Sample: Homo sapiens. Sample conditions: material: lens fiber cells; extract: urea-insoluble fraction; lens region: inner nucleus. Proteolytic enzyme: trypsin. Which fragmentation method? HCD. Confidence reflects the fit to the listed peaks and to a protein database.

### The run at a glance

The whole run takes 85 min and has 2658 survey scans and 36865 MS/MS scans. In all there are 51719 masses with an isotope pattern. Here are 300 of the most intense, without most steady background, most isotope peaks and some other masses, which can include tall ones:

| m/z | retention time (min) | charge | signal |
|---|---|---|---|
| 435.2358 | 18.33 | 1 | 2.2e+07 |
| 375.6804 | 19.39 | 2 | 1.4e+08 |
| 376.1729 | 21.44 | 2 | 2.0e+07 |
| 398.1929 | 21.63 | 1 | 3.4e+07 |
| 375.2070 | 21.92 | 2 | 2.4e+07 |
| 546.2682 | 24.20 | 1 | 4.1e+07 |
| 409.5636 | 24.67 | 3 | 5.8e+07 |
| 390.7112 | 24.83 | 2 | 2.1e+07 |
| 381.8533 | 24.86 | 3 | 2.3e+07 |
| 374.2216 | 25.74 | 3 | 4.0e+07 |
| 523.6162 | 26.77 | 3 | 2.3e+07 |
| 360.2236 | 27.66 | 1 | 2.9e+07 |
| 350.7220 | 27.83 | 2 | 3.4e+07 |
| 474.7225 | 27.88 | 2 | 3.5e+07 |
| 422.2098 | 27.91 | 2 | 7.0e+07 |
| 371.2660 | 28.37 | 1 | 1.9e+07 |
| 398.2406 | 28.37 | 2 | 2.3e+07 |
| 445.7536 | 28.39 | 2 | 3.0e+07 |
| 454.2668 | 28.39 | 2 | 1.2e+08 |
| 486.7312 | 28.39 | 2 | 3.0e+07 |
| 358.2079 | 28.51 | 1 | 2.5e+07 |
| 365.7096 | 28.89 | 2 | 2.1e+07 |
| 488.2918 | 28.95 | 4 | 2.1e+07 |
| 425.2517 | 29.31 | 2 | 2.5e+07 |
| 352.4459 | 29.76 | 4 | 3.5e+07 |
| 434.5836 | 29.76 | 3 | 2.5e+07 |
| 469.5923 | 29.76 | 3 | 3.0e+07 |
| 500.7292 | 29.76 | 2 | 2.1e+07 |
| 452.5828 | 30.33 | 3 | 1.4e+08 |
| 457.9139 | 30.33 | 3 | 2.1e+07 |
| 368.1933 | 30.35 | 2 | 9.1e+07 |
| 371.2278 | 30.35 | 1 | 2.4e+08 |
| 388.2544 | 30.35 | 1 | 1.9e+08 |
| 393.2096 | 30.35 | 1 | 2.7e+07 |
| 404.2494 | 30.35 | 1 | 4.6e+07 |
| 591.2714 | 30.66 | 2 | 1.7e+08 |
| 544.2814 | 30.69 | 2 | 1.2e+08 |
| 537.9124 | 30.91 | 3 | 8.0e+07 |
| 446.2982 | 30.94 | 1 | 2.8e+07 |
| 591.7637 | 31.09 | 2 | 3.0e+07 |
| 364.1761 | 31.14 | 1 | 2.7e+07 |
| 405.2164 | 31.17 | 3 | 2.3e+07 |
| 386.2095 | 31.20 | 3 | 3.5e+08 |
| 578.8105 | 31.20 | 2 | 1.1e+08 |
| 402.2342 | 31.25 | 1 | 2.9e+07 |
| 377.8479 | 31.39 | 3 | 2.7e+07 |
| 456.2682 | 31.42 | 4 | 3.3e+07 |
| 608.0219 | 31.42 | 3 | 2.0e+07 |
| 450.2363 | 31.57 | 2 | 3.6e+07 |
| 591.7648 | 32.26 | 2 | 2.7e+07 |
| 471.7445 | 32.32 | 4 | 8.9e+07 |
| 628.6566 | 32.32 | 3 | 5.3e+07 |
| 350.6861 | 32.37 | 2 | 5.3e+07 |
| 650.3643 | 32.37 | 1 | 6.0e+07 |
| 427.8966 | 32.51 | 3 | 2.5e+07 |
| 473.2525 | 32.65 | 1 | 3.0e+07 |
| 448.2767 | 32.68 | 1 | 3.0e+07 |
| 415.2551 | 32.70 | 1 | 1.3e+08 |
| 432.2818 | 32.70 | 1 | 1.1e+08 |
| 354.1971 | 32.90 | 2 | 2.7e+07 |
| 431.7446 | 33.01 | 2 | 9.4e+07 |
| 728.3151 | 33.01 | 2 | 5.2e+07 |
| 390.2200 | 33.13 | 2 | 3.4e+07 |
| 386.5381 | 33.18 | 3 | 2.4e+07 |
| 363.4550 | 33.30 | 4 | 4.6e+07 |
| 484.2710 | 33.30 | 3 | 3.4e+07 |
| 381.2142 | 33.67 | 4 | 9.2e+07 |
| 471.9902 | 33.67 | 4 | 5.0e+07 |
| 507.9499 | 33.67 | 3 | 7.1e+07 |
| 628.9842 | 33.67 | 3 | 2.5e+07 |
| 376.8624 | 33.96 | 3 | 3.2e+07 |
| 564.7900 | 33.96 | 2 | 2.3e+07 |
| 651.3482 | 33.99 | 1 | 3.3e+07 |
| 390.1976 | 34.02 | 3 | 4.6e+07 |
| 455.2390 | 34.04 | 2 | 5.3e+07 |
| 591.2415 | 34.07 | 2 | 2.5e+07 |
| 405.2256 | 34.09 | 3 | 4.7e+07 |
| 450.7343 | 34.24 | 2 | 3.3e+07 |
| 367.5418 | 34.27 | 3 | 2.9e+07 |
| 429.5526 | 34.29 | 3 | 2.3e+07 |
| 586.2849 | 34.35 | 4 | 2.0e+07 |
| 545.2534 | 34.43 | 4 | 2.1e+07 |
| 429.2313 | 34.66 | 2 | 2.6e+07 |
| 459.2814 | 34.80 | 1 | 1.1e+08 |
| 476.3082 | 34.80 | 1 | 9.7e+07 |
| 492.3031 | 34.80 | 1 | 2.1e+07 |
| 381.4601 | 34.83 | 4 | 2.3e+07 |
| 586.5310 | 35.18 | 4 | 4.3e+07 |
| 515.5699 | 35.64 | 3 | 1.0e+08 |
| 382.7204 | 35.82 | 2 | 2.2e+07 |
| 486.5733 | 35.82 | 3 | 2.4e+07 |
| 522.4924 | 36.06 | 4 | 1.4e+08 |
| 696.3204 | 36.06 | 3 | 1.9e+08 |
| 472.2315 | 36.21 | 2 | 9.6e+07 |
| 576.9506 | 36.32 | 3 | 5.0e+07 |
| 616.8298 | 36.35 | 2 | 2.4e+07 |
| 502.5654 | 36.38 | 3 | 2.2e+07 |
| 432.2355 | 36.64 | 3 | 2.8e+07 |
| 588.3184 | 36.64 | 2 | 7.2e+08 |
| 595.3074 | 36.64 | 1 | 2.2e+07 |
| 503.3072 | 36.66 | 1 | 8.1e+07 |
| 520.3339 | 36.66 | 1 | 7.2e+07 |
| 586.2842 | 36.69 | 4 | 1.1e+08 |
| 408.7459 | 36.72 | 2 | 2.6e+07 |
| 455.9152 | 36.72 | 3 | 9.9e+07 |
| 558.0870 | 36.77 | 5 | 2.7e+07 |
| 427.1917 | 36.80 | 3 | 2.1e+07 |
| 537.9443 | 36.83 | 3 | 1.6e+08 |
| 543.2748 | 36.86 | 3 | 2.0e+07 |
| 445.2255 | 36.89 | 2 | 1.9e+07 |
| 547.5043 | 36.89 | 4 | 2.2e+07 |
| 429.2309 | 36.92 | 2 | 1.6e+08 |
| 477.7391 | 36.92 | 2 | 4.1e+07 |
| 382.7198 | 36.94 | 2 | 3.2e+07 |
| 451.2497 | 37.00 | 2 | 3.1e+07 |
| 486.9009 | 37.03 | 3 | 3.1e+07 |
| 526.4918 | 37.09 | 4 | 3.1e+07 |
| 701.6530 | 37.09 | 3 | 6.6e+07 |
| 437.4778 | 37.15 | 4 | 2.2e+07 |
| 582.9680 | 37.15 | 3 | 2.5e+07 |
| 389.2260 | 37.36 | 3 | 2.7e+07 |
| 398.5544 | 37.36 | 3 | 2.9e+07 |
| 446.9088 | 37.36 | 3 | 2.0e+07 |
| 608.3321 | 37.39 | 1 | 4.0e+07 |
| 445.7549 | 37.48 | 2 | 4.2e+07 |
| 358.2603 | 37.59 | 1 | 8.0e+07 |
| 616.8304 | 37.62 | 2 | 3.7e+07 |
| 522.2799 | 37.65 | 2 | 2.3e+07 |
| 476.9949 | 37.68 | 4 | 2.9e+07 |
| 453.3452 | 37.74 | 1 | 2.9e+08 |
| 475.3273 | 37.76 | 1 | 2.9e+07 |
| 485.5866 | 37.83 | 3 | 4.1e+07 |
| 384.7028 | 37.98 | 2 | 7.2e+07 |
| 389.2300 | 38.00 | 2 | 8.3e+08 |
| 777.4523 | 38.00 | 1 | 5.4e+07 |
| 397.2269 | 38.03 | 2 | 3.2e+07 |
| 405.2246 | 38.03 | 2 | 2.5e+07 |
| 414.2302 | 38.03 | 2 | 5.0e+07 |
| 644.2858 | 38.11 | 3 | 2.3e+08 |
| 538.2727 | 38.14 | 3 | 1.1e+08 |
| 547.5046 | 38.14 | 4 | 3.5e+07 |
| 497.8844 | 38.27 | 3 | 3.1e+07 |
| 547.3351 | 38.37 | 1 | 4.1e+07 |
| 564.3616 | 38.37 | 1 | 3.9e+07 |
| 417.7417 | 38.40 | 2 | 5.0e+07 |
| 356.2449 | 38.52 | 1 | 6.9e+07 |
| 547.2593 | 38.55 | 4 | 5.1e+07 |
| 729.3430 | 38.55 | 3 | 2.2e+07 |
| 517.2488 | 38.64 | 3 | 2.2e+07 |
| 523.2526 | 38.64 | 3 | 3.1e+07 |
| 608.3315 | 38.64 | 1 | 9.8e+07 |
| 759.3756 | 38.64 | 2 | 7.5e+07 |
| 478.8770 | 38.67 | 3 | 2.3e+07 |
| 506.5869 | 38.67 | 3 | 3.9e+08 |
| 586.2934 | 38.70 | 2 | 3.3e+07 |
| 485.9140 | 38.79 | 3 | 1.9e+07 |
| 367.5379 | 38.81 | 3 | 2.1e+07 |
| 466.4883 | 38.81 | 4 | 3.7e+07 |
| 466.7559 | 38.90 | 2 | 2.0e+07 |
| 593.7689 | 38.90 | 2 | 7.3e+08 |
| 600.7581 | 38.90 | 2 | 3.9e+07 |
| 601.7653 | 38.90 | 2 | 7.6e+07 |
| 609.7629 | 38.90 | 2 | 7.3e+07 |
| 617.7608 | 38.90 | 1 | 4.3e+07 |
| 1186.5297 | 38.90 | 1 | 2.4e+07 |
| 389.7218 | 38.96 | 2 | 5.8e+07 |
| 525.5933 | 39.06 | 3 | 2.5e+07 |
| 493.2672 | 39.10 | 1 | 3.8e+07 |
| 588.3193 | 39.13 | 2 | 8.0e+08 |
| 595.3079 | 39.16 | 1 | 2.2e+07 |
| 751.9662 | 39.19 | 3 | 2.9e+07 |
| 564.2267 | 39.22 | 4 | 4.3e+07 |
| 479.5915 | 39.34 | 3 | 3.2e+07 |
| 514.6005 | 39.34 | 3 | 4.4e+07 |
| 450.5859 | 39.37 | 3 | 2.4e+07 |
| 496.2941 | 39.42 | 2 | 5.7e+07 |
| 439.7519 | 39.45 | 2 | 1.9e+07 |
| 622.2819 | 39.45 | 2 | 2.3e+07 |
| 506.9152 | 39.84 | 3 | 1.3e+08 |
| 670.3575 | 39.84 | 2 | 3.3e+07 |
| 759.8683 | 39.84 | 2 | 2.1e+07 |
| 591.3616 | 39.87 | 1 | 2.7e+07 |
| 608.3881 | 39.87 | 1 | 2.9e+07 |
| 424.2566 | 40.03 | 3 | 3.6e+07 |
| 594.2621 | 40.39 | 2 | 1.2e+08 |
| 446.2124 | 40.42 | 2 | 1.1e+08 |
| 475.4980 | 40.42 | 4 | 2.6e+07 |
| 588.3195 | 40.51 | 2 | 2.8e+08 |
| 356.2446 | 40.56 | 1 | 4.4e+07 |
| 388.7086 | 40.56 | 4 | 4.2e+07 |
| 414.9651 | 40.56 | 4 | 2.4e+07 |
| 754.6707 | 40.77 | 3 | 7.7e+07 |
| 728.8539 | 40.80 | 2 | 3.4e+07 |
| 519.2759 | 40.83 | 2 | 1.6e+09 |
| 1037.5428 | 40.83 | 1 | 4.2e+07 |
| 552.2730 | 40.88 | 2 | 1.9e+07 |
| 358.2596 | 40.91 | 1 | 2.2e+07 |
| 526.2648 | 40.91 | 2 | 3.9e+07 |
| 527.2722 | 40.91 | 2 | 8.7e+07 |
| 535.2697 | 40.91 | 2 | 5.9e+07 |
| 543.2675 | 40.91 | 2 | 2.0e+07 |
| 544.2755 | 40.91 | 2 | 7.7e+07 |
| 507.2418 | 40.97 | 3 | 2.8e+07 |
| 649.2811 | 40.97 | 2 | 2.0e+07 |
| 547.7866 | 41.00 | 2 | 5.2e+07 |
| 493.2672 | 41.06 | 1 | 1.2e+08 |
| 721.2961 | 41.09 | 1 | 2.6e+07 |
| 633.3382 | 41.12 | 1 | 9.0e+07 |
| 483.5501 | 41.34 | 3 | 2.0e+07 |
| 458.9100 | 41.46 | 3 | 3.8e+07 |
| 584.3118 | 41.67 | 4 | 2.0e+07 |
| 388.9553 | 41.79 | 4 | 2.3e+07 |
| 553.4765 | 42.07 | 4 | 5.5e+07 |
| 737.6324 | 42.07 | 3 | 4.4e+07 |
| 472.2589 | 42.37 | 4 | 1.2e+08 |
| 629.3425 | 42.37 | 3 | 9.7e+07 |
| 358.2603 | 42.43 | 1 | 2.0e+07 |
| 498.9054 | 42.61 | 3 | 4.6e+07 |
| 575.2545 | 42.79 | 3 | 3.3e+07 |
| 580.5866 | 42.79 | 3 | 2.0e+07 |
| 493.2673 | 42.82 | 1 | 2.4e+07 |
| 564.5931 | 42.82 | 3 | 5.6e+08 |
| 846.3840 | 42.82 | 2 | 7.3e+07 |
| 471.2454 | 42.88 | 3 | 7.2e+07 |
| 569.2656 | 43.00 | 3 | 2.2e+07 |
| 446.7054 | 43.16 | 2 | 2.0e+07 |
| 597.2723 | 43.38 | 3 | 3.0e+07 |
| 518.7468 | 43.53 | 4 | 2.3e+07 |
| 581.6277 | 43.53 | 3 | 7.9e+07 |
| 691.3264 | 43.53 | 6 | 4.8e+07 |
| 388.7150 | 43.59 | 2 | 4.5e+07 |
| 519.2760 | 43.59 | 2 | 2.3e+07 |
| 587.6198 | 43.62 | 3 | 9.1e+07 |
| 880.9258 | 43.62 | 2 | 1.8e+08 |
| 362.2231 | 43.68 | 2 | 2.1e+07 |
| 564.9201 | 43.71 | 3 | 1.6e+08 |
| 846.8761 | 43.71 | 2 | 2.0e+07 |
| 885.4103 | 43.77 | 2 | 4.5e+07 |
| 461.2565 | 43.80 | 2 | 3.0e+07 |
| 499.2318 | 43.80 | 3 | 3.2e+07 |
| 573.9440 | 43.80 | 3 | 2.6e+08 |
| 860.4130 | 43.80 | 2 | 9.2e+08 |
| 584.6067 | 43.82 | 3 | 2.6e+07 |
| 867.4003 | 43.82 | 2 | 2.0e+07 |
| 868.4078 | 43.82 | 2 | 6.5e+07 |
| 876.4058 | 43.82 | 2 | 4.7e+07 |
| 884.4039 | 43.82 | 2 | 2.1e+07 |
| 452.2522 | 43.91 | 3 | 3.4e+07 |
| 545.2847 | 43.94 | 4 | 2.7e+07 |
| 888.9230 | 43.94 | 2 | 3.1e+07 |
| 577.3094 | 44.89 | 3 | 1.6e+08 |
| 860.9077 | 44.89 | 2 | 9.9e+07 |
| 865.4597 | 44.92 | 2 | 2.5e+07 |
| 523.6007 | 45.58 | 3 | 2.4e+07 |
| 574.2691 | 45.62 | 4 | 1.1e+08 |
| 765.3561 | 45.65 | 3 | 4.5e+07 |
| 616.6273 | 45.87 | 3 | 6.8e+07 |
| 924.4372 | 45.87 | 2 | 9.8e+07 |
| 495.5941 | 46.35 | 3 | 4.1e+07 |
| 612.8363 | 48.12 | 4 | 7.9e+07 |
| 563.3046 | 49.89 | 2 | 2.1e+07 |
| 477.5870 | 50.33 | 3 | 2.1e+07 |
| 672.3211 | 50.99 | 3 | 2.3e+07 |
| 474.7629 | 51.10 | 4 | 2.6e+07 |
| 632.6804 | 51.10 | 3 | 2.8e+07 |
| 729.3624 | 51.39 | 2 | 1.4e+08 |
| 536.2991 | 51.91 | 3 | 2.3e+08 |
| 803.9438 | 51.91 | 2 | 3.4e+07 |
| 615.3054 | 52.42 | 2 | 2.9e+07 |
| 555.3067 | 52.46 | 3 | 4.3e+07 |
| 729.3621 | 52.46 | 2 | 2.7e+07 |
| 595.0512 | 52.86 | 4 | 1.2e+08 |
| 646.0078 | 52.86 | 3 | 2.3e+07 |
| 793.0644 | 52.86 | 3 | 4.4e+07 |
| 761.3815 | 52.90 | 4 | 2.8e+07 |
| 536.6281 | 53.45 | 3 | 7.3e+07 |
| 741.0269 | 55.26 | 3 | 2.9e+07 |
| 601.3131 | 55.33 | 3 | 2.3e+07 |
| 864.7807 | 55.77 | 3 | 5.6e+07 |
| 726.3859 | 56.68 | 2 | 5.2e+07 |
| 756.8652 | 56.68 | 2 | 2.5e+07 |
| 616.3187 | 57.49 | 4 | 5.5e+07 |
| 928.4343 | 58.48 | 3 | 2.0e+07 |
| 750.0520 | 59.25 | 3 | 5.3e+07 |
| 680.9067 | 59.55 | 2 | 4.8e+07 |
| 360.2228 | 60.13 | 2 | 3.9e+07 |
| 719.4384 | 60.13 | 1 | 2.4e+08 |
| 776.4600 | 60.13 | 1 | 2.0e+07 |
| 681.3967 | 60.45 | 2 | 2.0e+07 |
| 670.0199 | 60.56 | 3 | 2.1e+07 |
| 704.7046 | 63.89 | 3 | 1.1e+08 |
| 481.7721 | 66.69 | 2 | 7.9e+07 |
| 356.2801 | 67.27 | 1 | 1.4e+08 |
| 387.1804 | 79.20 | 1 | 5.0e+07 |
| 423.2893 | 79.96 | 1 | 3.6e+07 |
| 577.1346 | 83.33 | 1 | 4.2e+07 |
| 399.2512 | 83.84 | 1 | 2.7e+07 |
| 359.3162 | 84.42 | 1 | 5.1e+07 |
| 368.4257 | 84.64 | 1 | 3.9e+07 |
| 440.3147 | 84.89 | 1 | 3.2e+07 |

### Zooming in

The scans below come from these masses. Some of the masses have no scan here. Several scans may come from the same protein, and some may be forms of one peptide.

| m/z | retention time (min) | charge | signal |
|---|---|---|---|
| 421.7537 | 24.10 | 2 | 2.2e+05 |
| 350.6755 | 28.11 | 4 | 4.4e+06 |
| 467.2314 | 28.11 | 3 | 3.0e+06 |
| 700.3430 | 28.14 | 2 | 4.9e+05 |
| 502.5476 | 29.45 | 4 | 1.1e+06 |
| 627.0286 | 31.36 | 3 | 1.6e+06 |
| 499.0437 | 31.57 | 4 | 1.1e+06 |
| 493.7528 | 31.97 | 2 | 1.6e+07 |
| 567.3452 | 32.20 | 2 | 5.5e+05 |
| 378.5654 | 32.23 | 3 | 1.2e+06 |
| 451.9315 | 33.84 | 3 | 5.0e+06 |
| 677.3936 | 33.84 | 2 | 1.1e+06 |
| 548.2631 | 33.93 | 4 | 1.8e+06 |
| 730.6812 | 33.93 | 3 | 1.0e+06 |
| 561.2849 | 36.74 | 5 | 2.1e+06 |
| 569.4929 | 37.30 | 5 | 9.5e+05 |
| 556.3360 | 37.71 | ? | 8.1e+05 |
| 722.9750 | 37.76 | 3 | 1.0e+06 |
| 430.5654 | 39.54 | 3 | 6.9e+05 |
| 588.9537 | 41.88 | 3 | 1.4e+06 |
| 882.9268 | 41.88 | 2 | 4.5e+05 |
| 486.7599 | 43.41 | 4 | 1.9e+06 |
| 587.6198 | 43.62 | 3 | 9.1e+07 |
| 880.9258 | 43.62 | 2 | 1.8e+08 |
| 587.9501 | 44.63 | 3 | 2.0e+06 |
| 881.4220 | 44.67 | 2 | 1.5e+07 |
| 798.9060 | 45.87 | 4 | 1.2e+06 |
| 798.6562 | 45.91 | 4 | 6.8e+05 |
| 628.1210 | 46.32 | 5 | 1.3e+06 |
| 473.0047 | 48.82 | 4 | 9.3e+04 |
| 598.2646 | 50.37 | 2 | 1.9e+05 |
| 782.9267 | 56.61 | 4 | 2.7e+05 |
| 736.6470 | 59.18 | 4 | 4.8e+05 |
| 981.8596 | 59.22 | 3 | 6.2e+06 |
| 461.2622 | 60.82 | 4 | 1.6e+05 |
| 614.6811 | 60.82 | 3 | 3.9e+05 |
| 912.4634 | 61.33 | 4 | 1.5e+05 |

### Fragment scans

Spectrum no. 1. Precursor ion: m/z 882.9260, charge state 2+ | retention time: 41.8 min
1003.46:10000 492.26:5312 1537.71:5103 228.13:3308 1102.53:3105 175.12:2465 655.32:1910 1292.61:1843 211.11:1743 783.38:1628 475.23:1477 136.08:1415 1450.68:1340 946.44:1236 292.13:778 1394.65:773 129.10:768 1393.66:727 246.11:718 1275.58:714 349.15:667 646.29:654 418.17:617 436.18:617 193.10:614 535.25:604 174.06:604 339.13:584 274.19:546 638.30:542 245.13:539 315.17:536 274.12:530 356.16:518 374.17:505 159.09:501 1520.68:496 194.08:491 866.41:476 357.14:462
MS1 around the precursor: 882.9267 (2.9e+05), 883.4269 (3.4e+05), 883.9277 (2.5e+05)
Fragment ions: 175.12: y1, 492.26: y4, 655.32: y5, 783.38: y6, 946.44: y7, 1003.46: y8, 1102.53: y9, 1292.61: y10, 1393.66: y11, 1450.68: y12, 1537.71: y13, 228.13: b2, 315.17: b3, 475.23: y4-NH3, 638.30: y5-NH3, 1275.58: y10-NH3, 1520.68: y13-NH3, 211.11: b2-NH3, 246.11: int. SGT, 274.12: int. TW[Trp->Kynurenin]-H2O, 292.13: int. TW[Trp->Kynurenin], 349.15: int. GTW[Trp->Kynurenin], 374.17: int. QSGT, 436.18: int. SGTW[Trp->Kynurenin], 136.08: imm Y, 159.09: imm W, 1394.65: y11 M+1
Proposed peptide: VQSGTW[Trp->Kynurenin]VGYQYPGYR, very likely, 90%

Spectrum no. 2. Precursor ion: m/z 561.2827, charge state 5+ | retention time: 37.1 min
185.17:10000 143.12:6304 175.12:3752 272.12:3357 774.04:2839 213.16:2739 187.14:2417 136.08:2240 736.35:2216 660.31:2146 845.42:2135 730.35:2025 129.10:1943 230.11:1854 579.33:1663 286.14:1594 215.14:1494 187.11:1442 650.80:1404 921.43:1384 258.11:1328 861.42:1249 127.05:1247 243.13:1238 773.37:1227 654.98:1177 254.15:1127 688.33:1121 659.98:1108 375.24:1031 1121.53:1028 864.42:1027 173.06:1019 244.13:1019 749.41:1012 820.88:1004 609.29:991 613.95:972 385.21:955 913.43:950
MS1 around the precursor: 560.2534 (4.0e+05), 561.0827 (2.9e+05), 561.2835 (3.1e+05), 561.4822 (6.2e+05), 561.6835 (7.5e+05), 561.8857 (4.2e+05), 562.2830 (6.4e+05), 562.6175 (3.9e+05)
Fragment ions: 175.12: y1, 375.24: y3, 579.33: y5, 861.42: y7, 659.98: y16+++, 213.16: b2, 385.21: b4, 185.17: a2, 272.12: int. GDV, 286.14: int. LGD, 660.31: y16+++ M+1
Proposed peptide: VLGDVIEVHGKHEERQDEH[Oxidation]GFISR, long shot, 15%; alternatively VLGDVIEVHGKH[Oxidation]EERQDEHGFISR, long shot, 10%; alternatively VLGDVIEVH[Oxidation]GKHEERQDEHGFISR, long shot, 10%

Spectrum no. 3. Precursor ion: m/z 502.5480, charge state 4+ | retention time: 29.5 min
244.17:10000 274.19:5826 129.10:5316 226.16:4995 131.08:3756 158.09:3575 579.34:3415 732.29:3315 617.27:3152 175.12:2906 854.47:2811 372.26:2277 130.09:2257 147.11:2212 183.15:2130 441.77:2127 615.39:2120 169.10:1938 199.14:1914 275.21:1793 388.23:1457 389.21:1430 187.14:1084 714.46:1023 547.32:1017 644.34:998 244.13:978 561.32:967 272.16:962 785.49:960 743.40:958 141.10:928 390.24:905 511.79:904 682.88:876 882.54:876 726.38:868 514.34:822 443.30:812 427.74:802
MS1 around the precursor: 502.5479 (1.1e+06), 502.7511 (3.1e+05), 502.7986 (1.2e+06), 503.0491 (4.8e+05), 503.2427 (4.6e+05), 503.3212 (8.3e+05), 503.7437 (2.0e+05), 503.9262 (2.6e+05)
Fragment ions: 147.11: y1, 275.21: y2, 372.26: y3, 443.30: y4, 514.34: y5, 615.39: y6, 714.46: y7, 785.49: y8, 882.54: y9, 441.77: y9++, 579.34: y16+++, 272.16: b2, 129.10: y1-H2O, 130.09: y1-NH3, 131.08: a1, 244.17: a2, 141.10: int. PA-CO, 169.10: int. PA, 226.16: int. KP, 244.13: int. TAA, 726.38: int. PITREE
Proposed peptide: [Carbamidomethyl]-TIPITREEKPAVTAAPKK, likely, 65%

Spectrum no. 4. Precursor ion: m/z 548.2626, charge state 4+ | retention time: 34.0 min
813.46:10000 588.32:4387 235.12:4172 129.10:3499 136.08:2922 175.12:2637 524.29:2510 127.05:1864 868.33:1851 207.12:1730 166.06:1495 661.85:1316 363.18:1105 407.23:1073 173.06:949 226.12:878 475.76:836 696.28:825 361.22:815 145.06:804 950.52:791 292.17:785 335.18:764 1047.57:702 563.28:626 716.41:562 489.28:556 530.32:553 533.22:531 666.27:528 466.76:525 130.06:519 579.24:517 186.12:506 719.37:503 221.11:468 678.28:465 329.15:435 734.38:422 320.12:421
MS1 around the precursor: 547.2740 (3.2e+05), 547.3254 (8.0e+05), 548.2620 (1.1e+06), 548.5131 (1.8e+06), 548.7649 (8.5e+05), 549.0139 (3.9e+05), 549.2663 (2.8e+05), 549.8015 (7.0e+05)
Fragment ions: 175.12: y1, 361.22: y3, 489.28: y4, 716.41: y6, 813.46: y7, 407.23: y7++, 950.52: y8, 475.76: y8++, 1047.57: y9, 524.29: y9++, 588.32: y11++, 661.85: y12++, 719.37: y13++, 173.06: b2, 579.24: b5, 666.27: b6, 868.33: b8, 466.76: y8-H2O++, 145.06: a2, 207.12: int. PH-CO, 226.12: int. PQ, 235.12: int. PH, 292.17: int. YK, 320.12: int. DFG, 363.18: int. HPQ, 136.08: imm Y
Proposed peptide: GDYKDSSDFGAPHPQVQSVR, near certain, 99%

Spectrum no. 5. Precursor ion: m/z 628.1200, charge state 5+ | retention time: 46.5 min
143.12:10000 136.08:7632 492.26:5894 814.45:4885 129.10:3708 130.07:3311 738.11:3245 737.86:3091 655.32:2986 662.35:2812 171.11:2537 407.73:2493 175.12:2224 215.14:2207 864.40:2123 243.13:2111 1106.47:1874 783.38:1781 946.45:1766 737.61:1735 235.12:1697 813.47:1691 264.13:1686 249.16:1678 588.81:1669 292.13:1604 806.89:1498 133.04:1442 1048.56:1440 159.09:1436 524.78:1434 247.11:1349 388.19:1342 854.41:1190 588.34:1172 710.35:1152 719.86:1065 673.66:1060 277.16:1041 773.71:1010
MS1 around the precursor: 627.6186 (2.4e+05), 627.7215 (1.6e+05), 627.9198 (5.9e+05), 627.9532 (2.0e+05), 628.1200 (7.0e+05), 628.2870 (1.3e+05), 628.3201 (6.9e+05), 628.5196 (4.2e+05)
Fragment ions: 175.12: y1, 814.45: y7, 407.73: y7++, 1048.56: y9, 524.78: y9++, 588.81: y11++, 662.35: y12++, 719.86: y13++, 806.89: y15++, 864.40: y16++, 673.66: y18+++, 773.71: y21+++, 854.41: y23+++, 171.11: b2, 143.12: a2, 215.14: int. LE-CO, 235.12: int. PH, 243.13: int. LE, 249.16: int. YL-CO, 264.13: int. QY-CO, 277.16: int. YL, 292.13: int. QY, 136.08: imm Y
Proposed peptide: GLQYLLEKGDYKDSSDFGAPHPQ[Deamidated]VQSVR via the M+1 peak, very likely, 85%

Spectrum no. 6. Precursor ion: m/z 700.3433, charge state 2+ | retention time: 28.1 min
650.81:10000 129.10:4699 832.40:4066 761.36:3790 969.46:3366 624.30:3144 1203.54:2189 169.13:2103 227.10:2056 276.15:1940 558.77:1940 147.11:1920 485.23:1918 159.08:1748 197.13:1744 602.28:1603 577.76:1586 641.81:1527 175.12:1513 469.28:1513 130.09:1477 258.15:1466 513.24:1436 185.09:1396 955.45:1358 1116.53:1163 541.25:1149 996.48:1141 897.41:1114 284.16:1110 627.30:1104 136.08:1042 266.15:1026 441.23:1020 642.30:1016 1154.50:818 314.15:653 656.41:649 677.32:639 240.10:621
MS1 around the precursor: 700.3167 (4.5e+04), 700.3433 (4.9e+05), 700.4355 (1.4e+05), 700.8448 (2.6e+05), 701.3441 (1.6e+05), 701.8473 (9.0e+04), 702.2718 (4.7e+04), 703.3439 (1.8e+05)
Fragment ions: 147.11: y1, 276.15: y2, 624.30: y5, 761.36: y6, 832.40: y7, 969.46: y8, 485.23: y8++, 1116.53: y9, 558.77: y9++, 1203.54: y10, 602.28: y10++, 650.81: y11++, 197.13: b2, 284.16: b3, 996.48: b9, 627.30: b11++, 129.10: y1-H2O, 130.09: y1-NH3, 258.15: y2-H2O, 641.81: y11-H2O++, 642.30: y11-NH3++, 266.15: b3-H2O, 169.13: a2, 185.09: int. PS, 677.32: int. PSFHAH, 136.08: imm Y
Proposed peptide: VPSFHAHGYQEK, near certain, 99%

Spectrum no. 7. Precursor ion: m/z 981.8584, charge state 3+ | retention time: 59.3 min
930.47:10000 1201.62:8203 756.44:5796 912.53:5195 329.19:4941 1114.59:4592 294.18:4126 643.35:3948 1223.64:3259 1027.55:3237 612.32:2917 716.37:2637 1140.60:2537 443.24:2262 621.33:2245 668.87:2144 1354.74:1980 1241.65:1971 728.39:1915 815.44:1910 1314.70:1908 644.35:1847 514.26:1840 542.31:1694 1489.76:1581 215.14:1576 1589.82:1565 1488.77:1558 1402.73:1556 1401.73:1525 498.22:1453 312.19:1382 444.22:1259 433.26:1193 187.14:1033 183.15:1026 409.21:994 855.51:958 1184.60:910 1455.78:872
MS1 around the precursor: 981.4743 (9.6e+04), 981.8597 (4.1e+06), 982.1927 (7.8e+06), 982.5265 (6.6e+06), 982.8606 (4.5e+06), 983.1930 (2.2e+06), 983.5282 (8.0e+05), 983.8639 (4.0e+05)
Fragment ions: 329.19: y3, 443.24: y4, 542.31: y5, 643.35: y6, 756.44: y7, 855.51: y8, 912.53: y9, 1027.55: y10, 1114.59: y11, 1201.62: y12, 1314.70: y13, 1401.73: y14, 1488.77: y15, 1589.82: y16, 433.26: b3, 716.37: b6, 815.44: b7, 930.47: b8, 514.26: b9++, 1140.60: b10, 1241.65: b11, 621.33: b11++, 1354.74: b12, 1455.78: b13, 728.39: b13++, 1184.60: y12-NH3, 1223.64: b11-H2O, 612.32: b11-H2O++, 668.87: b12-H2O++, 187.14: int. LT-CO, 215.14: int. LT, 294.18: int. PLT-H2O, 312.19: int. PLT, 498.22: int. PADVD, 1402.73: y14 M+1, 1489.76: y15 M+1
Proposed peptide: YRIPADVDPLTITSSLSSDGVLTVNGPR, near certain, 99%

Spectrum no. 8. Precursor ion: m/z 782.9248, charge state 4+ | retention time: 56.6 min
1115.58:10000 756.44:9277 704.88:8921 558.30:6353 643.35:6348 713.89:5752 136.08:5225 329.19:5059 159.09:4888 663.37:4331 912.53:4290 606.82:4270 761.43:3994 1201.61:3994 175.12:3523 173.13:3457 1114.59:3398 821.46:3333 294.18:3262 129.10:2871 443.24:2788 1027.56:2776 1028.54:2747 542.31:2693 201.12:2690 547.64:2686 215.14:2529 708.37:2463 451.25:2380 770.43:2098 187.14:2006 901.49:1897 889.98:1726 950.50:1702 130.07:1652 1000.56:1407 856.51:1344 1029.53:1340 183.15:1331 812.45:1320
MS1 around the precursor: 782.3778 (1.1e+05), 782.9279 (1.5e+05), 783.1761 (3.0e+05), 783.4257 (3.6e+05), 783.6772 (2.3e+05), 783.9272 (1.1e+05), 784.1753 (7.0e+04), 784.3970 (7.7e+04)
Fragment ions: 175.12: y1, 329.19: y3, 443.24: y4, 542.31: y5, 643.35: y6, 756.44: y7, 912.53: y9, 1027.56: y10, 1114.59: y11, 1201.61: y12, 901.49: b7, 451.25: b7++, 1000.56: b8, 1115.58: b9, 558.30: b9++, 606.82: b10++, 663.37: b11++, 713.89: b12++, 770.43: b13++, 547.64: b14+++, 704.88: b12-H2O++, 761.43: b13-H2O++, 812.45: b14-NH3++, 173.13: int. SL-CO, 187.14: int. LT-CO, 201.12: int. SL, 215.14: int. LT, 136.08: imm Y
Proposed peptide: [Carbamidomethyl]-KYRIPADVDPLTITSSLSSDGVLTVNGPR, long shot, 30%; alternatively KYRIPAD[Carbamidomethyl]VDPLTITSSLSSDGVLTVNGPR, long shot, 20%; alternatively K[Carbamidomethyl]YRIPADVDPLTITSSLSSDGVLTVNGPR, long shot, 10%

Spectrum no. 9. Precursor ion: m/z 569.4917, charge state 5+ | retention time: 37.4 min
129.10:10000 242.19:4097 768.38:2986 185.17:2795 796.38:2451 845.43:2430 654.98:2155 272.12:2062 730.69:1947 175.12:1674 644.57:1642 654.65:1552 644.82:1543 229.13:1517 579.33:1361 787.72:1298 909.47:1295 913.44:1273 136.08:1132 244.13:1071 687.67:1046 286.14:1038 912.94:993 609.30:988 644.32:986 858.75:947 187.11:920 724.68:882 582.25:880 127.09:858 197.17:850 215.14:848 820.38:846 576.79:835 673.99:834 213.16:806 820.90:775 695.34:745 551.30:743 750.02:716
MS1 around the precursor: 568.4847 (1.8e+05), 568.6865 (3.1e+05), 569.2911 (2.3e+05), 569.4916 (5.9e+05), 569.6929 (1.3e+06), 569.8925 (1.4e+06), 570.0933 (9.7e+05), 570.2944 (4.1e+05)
Fragment ions: no assignments
Proposed peptide: no peptide assigned

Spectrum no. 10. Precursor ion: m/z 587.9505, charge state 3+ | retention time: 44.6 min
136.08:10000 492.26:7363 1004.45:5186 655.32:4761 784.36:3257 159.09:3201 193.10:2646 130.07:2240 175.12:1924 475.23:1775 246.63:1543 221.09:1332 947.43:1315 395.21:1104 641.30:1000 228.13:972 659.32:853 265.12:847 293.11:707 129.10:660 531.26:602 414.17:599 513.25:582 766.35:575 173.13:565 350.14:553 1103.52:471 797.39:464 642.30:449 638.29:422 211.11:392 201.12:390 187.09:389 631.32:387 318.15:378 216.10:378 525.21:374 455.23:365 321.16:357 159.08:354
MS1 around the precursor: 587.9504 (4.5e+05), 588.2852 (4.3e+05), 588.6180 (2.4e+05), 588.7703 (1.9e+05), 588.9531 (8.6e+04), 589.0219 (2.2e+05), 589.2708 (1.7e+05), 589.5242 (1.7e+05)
Against scan 1, this peptide measures about 3.01 Da lighter. The peaks in common include scan 1's b2, y1, y4 and y5.
Fragment ions: 175.12: y1, 395.21: y3, 492.26: y4, 246.63: y4++, 655.32: y5, 784.36: y6, 947.43: y7, 1004.45: y8, 1103.52: y9, 228.13: b2, 659.32: b6, 321.16: y2-NH3, 475.23: y4-NH3, 638.29: y5-NH3, 211.11: b2-NH3, 455.23: b5-H2O, 641.30: b6-H2O, 797.39: b8-H2O, 631.32: a6, 159.08: int. GT, 193.10: int. GY-CO, 216.10: int. QS, 221.09: int. GY, 265.12: int. YQ[Deamidated]-CO, 293.11: int. YQ[Deamidated], 318.15: int. YPG, 350.14: int. GYQ[Deamidated], 136.08: imm Y, 159.09: imm W
Proposed peptide: VQSGTWVGYQ[Deamidated]YPGYR, near certain, 99%

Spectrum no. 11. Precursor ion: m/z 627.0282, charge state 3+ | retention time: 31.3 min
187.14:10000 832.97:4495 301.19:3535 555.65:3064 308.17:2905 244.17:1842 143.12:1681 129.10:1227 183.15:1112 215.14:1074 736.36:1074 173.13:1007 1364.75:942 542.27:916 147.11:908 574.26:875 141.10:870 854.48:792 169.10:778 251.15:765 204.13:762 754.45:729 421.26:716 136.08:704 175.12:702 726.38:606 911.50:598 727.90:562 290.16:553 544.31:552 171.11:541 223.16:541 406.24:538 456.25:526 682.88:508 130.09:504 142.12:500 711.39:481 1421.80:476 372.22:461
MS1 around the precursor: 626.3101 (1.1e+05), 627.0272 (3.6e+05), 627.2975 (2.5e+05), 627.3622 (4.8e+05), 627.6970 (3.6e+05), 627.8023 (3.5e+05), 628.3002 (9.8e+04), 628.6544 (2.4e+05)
Fragment ions: no assignments
Proposed peptide: no peptide assigned

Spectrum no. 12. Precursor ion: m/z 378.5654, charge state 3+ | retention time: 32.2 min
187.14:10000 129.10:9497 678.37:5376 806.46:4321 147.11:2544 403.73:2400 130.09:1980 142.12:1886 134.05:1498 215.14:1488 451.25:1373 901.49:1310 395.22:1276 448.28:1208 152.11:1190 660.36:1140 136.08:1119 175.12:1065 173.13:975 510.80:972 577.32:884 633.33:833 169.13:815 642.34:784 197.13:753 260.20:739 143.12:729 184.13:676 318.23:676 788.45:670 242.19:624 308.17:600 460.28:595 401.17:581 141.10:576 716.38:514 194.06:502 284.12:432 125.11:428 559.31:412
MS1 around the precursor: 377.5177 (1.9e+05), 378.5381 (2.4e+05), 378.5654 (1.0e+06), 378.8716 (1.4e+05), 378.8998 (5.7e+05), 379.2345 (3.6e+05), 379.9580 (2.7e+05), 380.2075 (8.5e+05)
Fragment ions: 147.11: y1, 260.20: y2, 448.28: y4, 577.32: y5, 678.37: y6, 806.46: y7, 403.73: y7++, 460.28: y8++, 510.80: y9++, 215.14: b2, 129.10: y1-H2O, 130.09: y1-NH3, 242.19: y2-H2O, 559.31: y5-H2O, 660.36: y6-H2O, 788.45: y7-H2O, 395.22: y7-NH3++, 197.13: b2-H2O, 187.14: a2
Proposed peptide: LTIKTESTLK, near certain, 99%

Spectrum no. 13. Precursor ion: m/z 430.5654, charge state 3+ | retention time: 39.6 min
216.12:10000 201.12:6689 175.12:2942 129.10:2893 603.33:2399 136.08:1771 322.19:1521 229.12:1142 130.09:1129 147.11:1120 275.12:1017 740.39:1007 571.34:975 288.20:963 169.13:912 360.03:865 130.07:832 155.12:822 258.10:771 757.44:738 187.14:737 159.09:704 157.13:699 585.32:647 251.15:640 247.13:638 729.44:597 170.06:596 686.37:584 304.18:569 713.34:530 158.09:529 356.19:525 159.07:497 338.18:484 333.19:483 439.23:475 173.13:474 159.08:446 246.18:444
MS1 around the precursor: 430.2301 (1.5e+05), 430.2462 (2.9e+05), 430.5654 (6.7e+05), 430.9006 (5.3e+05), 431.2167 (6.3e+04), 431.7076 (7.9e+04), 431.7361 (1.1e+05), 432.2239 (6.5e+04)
Fragment ions: 175.12: y1, 288.20: y2, 603.33: y4, 740.39: y5, 439.23: y6++, 229.12: b2, 158.09: y1-NH3, 585.32: y4-H2O, 201.12: a2, 322.19: int. AIH, 159.09: imm W
Proposed peptide: DIAIHHPW[Dioxidation]IR, very likely, 85%

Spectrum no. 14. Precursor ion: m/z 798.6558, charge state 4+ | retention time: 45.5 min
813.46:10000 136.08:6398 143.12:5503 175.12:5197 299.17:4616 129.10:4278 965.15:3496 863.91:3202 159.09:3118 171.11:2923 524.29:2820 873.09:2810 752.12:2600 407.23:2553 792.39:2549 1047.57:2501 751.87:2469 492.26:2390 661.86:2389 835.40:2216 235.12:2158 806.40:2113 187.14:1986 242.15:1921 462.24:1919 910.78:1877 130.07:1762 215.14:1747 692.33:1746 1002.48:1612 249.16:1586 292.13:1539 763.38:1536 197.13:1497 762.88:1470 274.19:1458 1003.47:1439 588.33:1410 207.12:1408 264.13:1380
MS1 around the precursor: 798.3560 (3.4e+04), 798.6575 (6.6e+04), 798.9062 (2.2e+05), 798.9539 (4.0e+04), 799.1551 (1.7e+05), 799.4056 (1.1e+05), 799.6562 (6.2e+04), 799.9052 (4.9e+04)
Fragment ions: no assignments
Proposed peptide: unidentified

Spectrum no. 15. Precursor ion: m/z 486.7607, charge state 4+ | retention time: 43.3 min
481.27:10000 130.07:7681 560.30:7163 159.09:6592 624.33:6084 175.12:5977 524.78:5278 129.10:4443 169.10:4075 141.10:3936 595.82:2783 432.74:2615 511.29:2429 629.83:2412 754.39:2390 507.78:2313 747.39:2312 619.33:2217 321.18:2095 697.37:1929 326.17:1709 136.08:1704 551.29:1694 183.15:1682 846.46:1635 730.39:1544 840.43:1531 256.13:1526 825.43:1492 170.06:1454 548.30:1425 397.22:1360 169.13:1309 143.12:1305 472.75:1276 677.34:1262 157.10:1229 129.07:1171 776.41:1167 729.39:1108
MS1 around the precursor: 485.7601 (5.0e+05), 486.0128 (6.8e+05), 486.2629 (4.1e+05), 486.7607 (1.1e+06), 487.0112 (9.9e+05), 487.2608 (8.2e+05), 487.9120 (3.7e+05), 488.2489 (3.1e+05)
Fragment ions: no assignments
Proposed peptide: unassigned

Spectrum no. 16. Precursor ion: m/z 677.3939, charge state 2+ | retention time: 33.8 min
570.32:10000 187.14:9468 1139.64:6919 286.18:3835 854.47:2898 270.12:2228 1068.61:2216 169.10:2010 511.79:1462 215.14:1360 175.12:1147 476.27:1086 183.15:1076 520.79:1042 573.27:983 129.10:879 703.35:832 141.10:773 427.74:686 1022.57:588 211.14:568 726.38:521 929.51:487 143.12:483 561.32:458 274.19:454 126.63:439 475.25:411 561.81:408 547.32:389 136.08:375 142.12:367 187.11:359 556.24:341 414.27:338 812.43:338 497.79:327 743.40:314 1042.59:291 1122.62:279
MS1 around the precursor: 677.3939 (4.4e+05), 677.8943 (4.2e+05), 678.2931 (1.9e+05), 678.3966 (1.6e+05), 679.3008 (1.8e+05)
Fragment ions: 286.18: y3, 414.27: y4, 929.51: y8, 1042.59: y9, 1139.64: y10, 570.32: y10++, 215.14: b2, 1068.61: b9, 1122.62: y10-NH3, 561.32: y10-H2O++, 561.81: y10-NH3++, 187.14: a2, 141.10: int. PA-CO, 169.10: int. PA, 183.15: int. IP-CO, 211.14: int. IP, 726.38: int. PITREE
Proposed peptide: TIPITREEKPAV, very likely, 85%

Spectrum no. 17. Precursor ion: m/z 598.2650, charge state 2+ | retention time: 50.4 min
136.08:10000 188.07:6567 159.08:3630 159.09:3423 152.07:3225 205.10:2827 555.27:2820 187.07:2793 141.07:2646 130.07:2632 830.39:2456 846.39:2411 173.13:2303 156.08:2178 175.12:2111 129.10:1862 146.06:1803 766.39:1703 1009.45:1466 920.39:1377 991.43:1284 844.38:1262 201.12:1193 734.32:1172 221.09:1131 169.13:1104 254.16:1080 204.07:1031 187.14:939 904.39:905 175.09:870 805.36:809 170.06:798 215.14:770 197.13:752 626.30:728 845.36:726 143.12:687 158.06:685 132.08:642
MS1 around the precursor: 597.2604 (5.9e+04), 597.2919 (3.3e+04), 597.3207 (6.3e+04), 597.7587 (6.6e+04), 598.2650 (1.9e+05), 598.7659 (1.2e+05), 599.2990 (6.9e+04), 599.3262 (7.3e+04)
Fragment ions: 205.10: y1, 846.39: y6, 1009.45: y7, 187.07: b2, 904.39: b7, 991.43: b8, 159.08: a2, 555.27: int. PRWD, 136.08: imm Y, 159.09: imm W
Proposed peptide: GEYPRWDSW, near certain, 98%

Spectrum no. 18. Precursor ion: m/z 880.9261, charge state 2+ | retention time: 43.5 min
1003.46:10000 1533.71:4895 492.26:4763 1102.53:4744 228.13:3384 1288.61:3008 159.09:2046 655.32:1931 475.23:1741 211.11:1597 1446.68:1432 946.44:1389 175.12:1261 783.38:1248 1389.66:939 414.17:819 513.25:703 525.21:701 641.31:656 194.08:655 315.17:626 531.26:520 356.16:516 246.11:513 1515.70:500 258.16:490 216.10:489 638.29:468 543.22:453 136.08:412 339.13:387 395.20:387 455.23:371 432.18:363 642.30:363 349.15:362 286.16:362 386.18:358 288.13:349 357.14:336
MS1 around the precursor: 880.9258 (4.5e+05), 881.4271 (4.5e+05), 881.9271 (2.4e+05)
Compared with scan 10, the neutral mass is about 0.99 Da lighter. Shared peaks include scan 10's b2, y1, y3, y4 and y5. Moved by the same mass: that scan's y6 to 783.38, y7 to 946.44, y8 to 1003.46, y9 to 1102.53.
Fragment ions: 175.12: y1, 395.20: y3, 492.26: y4, 655.32: y5, 783.38: y6, 946.44: y7, 1003.46: y8, 1102.53: y9, 1288.61: y10, 1389.66: y11, 1446.68: y12, 1533.71: y13, 228.13: b2, 315.17: b3, 475.23: y4-NH3, 638.29: y5-NH3, 1515.70: y13-H2O, 211.11: b2-NH3, 455.23: b5-H2O, 641.31: b6-H2O, 216.10: int. QS, 246.11: int. SGT, 258.16: int. WV-CO, 286.16: int. WV, 288.13: int. TW, 349.15: int. GYQ, 136.08: imm Y, 159.09: imm W
Proposed peptide: VQSGTWVGYQYPGYR, near certain, 99%

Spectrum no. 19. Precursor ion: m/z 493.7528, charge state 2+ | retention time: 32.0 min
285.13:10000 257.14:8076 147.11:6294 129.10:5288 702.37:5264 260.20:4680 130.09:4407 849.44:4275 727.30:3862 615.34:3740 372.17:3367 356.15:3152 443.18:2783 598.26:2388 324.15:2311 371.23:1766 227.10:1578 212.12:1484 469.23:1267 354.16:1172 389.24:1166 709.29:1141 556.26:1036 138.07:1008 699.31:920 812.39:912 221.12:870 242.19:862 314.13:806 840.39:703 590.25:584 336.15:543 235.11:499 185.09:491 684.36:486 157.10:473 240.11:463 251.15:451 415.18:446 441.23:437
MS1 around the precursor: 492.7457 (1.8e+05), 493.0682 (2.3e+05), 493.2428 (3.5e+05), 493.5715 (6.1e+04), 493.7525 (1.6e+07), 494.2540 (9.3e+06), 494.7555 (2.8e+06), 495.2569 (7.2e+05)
Fragment ions: 147.11: y1, 260.20: y2, 389.24: y3, 615.34: y5, 702.37: y6, 849.44: y7, 285.13: b2, 372.17: b3, 235.11: b4++, 598.26: b5, 727.30: b6, 840.39: b7, 129.10: y1-H2O, 130.09: y1-NH3, 242.19: y2-H2O, 371.23: y3-H2O, 684.36: y6-H2O, 354.16: b3-H2O, 709.29: b6-H2O, 257.14: a2, 699.31: a6, 812.39: a7, 157.10: int. SP-CO, 185.09: int. SP, 227.10: int. PE, 314.13: int. SPE, 356.15: int. PEE, 443.18: int. SPEE, 469.23: int. PEEL
Proposed peptide: HFSPEELK, near certain, 99%

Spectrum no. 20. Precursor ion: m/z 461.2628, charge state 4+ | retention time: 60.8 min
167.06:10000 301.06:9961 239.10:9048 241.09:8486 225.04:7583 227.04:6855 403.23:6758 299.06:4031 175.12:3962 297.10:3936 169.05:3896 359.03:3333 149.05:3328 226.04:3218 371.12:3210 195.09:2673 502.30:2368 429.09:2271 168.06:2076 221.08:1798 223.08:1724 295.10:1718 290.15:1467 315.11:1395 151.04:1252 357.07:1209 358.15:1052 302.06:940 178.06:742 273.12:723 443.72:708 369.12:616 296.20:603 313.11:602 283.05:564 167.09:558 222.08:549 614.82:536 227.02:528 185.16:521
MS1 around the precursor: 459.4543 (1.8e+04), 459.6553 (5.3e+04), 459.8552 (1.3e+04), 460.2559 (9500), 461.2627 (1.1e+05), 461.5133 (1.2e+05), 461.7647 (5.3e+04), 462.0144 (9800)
Fragment ions: 175.12: y1, 290.15: y2, 403.23: y3, 502.30: y4, 195.09: b2, 358.15: b3, 443.72: b8++, 273.12: y2-NH3, 167.09: a2
Proposed peptide: GHYTIGKEIIDLVLDR, very likely, 90%

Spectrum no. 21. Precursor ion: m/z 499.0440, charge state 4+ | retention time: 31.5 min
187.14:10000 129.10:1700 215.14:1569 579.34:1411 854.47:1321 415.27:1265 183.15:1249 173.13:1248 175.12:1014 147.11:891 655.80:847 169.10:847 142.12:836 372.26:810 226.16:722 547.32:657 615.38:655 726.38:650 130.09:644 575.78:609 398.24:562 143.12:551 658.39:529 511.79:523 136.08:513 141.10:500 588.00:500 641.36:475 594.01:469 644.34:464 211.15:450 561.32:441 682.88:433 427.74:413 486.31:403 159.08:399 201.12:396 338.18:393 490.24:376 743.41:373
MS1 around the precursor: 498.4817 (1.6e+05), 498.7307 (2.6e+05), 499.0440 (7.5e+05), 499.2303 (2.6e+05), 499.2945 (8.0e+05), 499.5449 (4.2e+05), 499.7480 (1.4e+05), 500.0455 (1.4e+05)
Fragment ions: no assignments
Proposed peptide: no peptide assigned

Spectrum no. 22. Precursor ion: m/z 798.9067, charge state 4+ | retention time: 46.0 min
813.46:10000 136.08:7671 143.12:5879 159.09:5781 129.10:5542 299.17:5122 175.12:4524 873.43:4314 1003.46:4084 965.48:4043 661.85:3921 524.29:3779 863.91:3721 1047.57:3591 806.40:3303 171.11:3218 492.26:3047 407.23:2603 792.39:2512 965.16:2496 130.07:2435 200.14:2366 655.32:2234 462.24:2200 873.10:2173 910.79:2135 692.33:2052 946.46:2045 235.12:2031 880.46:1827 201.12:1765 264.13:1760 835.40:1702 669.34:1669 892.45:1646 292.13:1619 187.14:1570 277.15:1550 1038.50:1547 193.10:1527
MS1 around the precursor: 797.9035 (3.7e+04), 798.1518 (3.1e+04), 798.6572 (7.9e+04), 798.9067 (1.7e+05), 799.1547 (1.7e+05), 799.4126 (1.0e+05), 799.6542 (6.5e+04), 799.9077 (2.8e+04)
Fragment ions: 175.12: y1, 813.46: y7, 407.23: y7++, 1047.57: y9, 524.29: y9++, 661.85: y12++, 806.40: y15++, 863.91: y16++, 1038.50: y18++, 873.43: y23+++, 965.48: y25+++, 171.11: b2, 299.17: b3, 462.24: b4, 143.12: a2, 235.12: int. PH, 264.13: int. QY-CO, 277.15: int. YL, 292.13: int. QY, 136.08: imm Y
Proposed peptide: GLQYLLEKGDYK[Carboxymethyl]DSSDFGAPHPQVQSVR, long shot, 30%; alternatively GLQYLLEK[Carboxymethyl]GDYKDSSDFGAPHPQVQSVR, long shot, 10%

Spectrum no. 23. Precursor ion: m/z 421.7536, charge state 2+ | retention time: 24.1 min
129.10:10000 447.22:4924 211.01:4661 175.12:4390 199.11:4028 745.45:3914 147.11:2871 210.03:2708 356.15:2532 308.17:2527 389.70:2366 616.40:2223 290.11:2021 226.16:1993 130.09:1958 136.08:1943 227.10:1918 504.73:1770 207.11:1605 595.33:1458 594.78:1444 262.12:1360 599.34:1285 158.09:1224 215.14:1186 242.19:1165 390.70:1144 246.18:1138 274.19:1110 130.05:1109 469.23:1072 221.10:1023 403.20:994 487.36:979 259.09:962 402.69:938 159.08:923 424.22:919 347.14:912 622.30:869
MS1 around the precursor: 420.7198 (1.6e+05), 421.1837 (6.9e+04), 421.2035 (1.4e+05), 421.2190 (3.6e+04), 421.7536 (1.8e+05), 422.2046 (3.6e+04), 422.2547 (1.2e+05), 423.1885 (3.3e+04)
Fragment ions: 147.11: y1, 246.18: y2, 487.36: y4, 616.40: y5, 745.45: y6, 227.10: b2, 356.15: b3, 469.23: b4, 129.10: y1-H2O, 130.09: y1-NH3, 199.11: a2
Proposed peptide: PEELKVK, near certain, 99%

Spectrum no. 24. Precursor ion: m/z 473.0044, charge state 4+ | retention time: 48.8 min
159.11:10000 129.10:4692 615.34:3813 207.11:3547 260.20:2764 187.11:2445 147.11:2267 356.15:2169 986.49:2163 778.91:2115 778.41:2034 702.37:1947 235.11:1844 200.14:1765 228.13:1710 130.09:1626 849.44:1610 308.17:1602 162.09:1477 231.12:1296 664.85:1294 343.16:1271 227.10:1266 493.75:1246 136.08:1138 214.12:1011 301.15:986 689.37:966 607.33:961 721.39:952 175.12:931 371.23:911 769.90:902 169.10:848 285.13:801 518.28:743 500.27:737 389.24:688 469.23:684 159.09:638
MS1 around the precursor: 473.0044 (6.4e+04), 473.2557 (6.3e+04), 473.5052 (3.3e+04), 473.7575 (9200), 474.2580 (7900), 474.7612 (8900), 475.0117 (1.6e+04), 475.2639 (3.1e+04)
Compared with scan 19, this peptide measures about 902.50 Da heavier. Shared peaks include that scan's y1, y2, y3, y5, y6 and y7.
Fragment ions: 147.11: y1, 260.20: y2, 389.24: y3, 518.28: y4, 615.34: y5, 308.17: y5++, 702.37: y6, 849.44: y7, 986.49: y8, 493.75: y8++, 607.33: y10++, 664.85: y11++, 721.39: y12++, 778.41: y13++, 235.11: b2, 129.10: y1-H2O, 130.09: y1-NH3, 371.23: y3-H2O, 500.27: y4-H2O, 769.90: y13-NH3++, 207.11: a2, 159.11: int. SV-CO, 169.10: int. SV-H2O, 187.11: int. SV, 200.14: int. NL-CO, 214.12: int. VN, 227.10: int. PE, 228.13: int. NL, 285.13: int. HF, 301.15: int. SVN, 343.16: int. NLD, 356.15: int. PEE, 469.23: int. PEEL, 778.91: y13++ M+1
Proposed peptide: FSVNLDVKHFSPEELK, near certain, 99%

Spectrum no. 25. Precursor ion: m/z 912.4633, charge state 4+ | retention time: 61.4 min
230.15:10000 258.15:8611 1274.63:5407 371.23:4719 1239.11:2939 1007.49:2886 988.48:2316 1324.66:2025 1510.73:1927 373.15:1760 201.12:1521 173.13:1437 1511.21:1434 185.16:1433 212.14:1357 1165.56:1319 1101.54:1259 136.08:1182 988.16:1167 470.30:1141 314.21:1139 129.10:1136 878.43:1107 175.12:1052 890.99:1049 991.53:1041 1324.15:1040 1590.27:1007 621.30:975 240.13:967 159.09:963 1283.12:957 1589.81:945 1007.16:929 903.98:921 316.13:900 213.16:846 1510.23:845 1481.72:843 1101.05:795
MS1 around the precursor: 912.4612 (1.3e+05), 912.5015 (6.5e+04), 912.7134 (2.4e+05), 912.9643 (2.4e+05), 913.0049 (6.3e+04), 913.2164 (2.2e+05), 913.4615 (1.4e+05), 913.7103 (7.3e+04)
Fragment ions: 175.12: y1, 1101.05: y18++, 1165.56: y19++, 1239.11: y20++, 1274.63: y21++, 1324.15: y22++, 136.08: imm Y, 159.09: imm W, 1101.54: y18++ M+1, 1324.66: y22++ M+1
Proposed peptide: SVKVENGVWVAFEYPDFQGQQFILEKGDYPR via the M+1 peak, toss-up, 45%; alternatively SVKVEN[Deamidated]GVWVAFEYPDFQGQQFILEKGDYPR, long shot, 15%

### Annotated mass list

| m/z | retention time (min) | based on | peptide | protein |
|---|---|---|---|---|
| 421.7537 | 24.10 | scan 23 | PEELKVK | CRYAB |
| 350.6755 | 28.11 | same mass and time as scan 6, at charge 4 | VPSFHAHGYQEK | CRYBB2 |
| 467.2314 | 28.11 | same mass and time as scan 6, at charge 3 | VPSFHAHGYQEK | CRYBB2 |
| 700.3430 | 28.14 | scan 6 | VPSFHAHGYQEK | CRYBB2 |
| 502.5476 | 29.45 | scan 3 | [Carbamidomethyl]-TIPITREEKPAVTAAPKK (uncertain) | CRYAB, if the peptide is right |
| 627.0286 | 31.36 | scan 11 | no label | - |
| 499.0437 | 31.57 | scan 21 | no label | - |
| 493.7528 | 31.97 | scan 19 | HFSPEELK | CRYAB |
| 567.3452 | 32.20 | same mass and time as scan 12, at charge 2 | LTIKTESTLK | FABP5 (or a close relative) |
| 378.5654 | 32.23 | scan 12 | LTIKTESTLK | FABP5 (or a close relative) |
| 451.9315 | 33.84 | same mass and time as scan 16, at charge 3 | TIPITREEKPAV | CRYAB |
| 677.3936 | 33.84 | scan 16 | TIPITREEKPAV | CRYAB |
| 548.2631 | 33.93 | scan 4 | GDYKDSSDFGAPHPQVQSVR | CRYBB2 |
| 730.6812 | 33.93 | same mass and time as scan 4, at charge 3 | GDYKDSSDFGAPHPQVQSVR | CRYBB2 |
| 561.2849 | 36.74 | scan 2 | VLGDVIEVHGKHEERQDEH[Oxidation]GFISR (only a guess) | CRYAB, if the peptide is right |
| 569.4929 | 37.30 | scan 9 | no label | - |
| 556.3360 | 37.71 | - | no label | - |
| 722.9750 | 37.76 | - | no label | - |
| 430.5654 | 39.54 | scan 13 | DIAIHHPW[Dioxidation]IR | CRYAB |
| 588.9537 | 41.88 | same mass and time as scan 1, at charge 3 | VQSGTW[Trp->Kynurenin]VGYQYPGYR | CRYBB2 |
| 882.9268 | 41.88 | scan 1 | VQSGTW[Trp->Kynurenin]VGYQYPGYR | CRYBB2 |
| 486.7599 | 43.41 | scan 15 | no label | - |
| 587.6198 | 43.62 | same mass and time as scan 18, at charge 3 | VQSGTWVGYQYPGYR | CRYBB2 |
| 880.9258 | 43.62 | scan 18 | VQSGTWVGYQYPGYR | CRYBB2 |
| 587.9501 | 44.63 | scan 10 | VQSGTWVGYQ[Deamidated]YPGYR | CRYBB2 |
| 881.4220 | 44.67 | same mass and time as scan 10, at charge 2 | VQSGTWVGYQ[Deamidated]YPGYR | CRYBB2 |
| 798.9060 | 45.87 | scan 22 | GLQYLLEKGDYK[Carboxymethyl]DSSDFGAPHPQVQSVR (only a guess) | CRYBB2, if the peptide is right |
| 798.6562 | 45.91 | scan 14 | no label | - |
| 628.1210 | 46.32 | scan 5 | GLQYLLEKGDYKDSSDFGAPHPQ[Deamidated]VQSVR via the M+1 peak | CRYBB2 |
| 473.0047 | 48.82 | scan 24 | FSVNLDVKHFSPEELK | CRYAB |
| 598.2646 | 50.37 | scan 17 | GEYPRWDSW | CRYBB2 |
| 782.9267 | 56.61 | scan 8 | [Carbamidomethyl]-KYRIPADVDPLTITSSLSSDGVLTVNGPR (only a guess) | CRYAB, if the peptide is right |
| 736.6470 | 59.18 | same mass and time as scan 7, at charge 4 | YRIPADVDPLTITSSLSSDGVLTVNGPR | CRYAB |
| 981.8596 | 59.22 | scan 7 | YRIPADVDPLTITSSLSSDGVLTVNGPR | CRYAB |
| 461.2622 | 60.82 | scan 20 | GHYTIGKEIIDLVLDR | TUBA1A (or a close relative) |
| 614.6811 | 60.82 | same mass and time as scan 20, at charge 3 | GHYTIGKEIIDLVLDR | TUBA1A (or a close relative) |
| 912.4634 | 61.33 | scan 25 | SVKVENGVWVAFEYPDFQGQQFILEKGDYPR via the M+1 peak (only a guess) | CRYBA2, if the peptide is right |

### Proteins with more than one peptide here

- Scans 1, 4, 5, 6, 10, 17 and 18: 5 peptides of Beta-crystallin B2 (CRYBB2, P43320). These scans cover residues 77-85, 129-140 and 146-188 of its 205 residues. Scan 22 may belong here too.
- Scans 7, 13, 16, 19, 23 and 24: 6 peptides of Alpha-crystallin B chain (CRYAB, P02511). These scans cover residues 2-11, 75-92, 122-149 and 158-169 of its 175 residues. Scans 2, 3 and 8 may belong here too.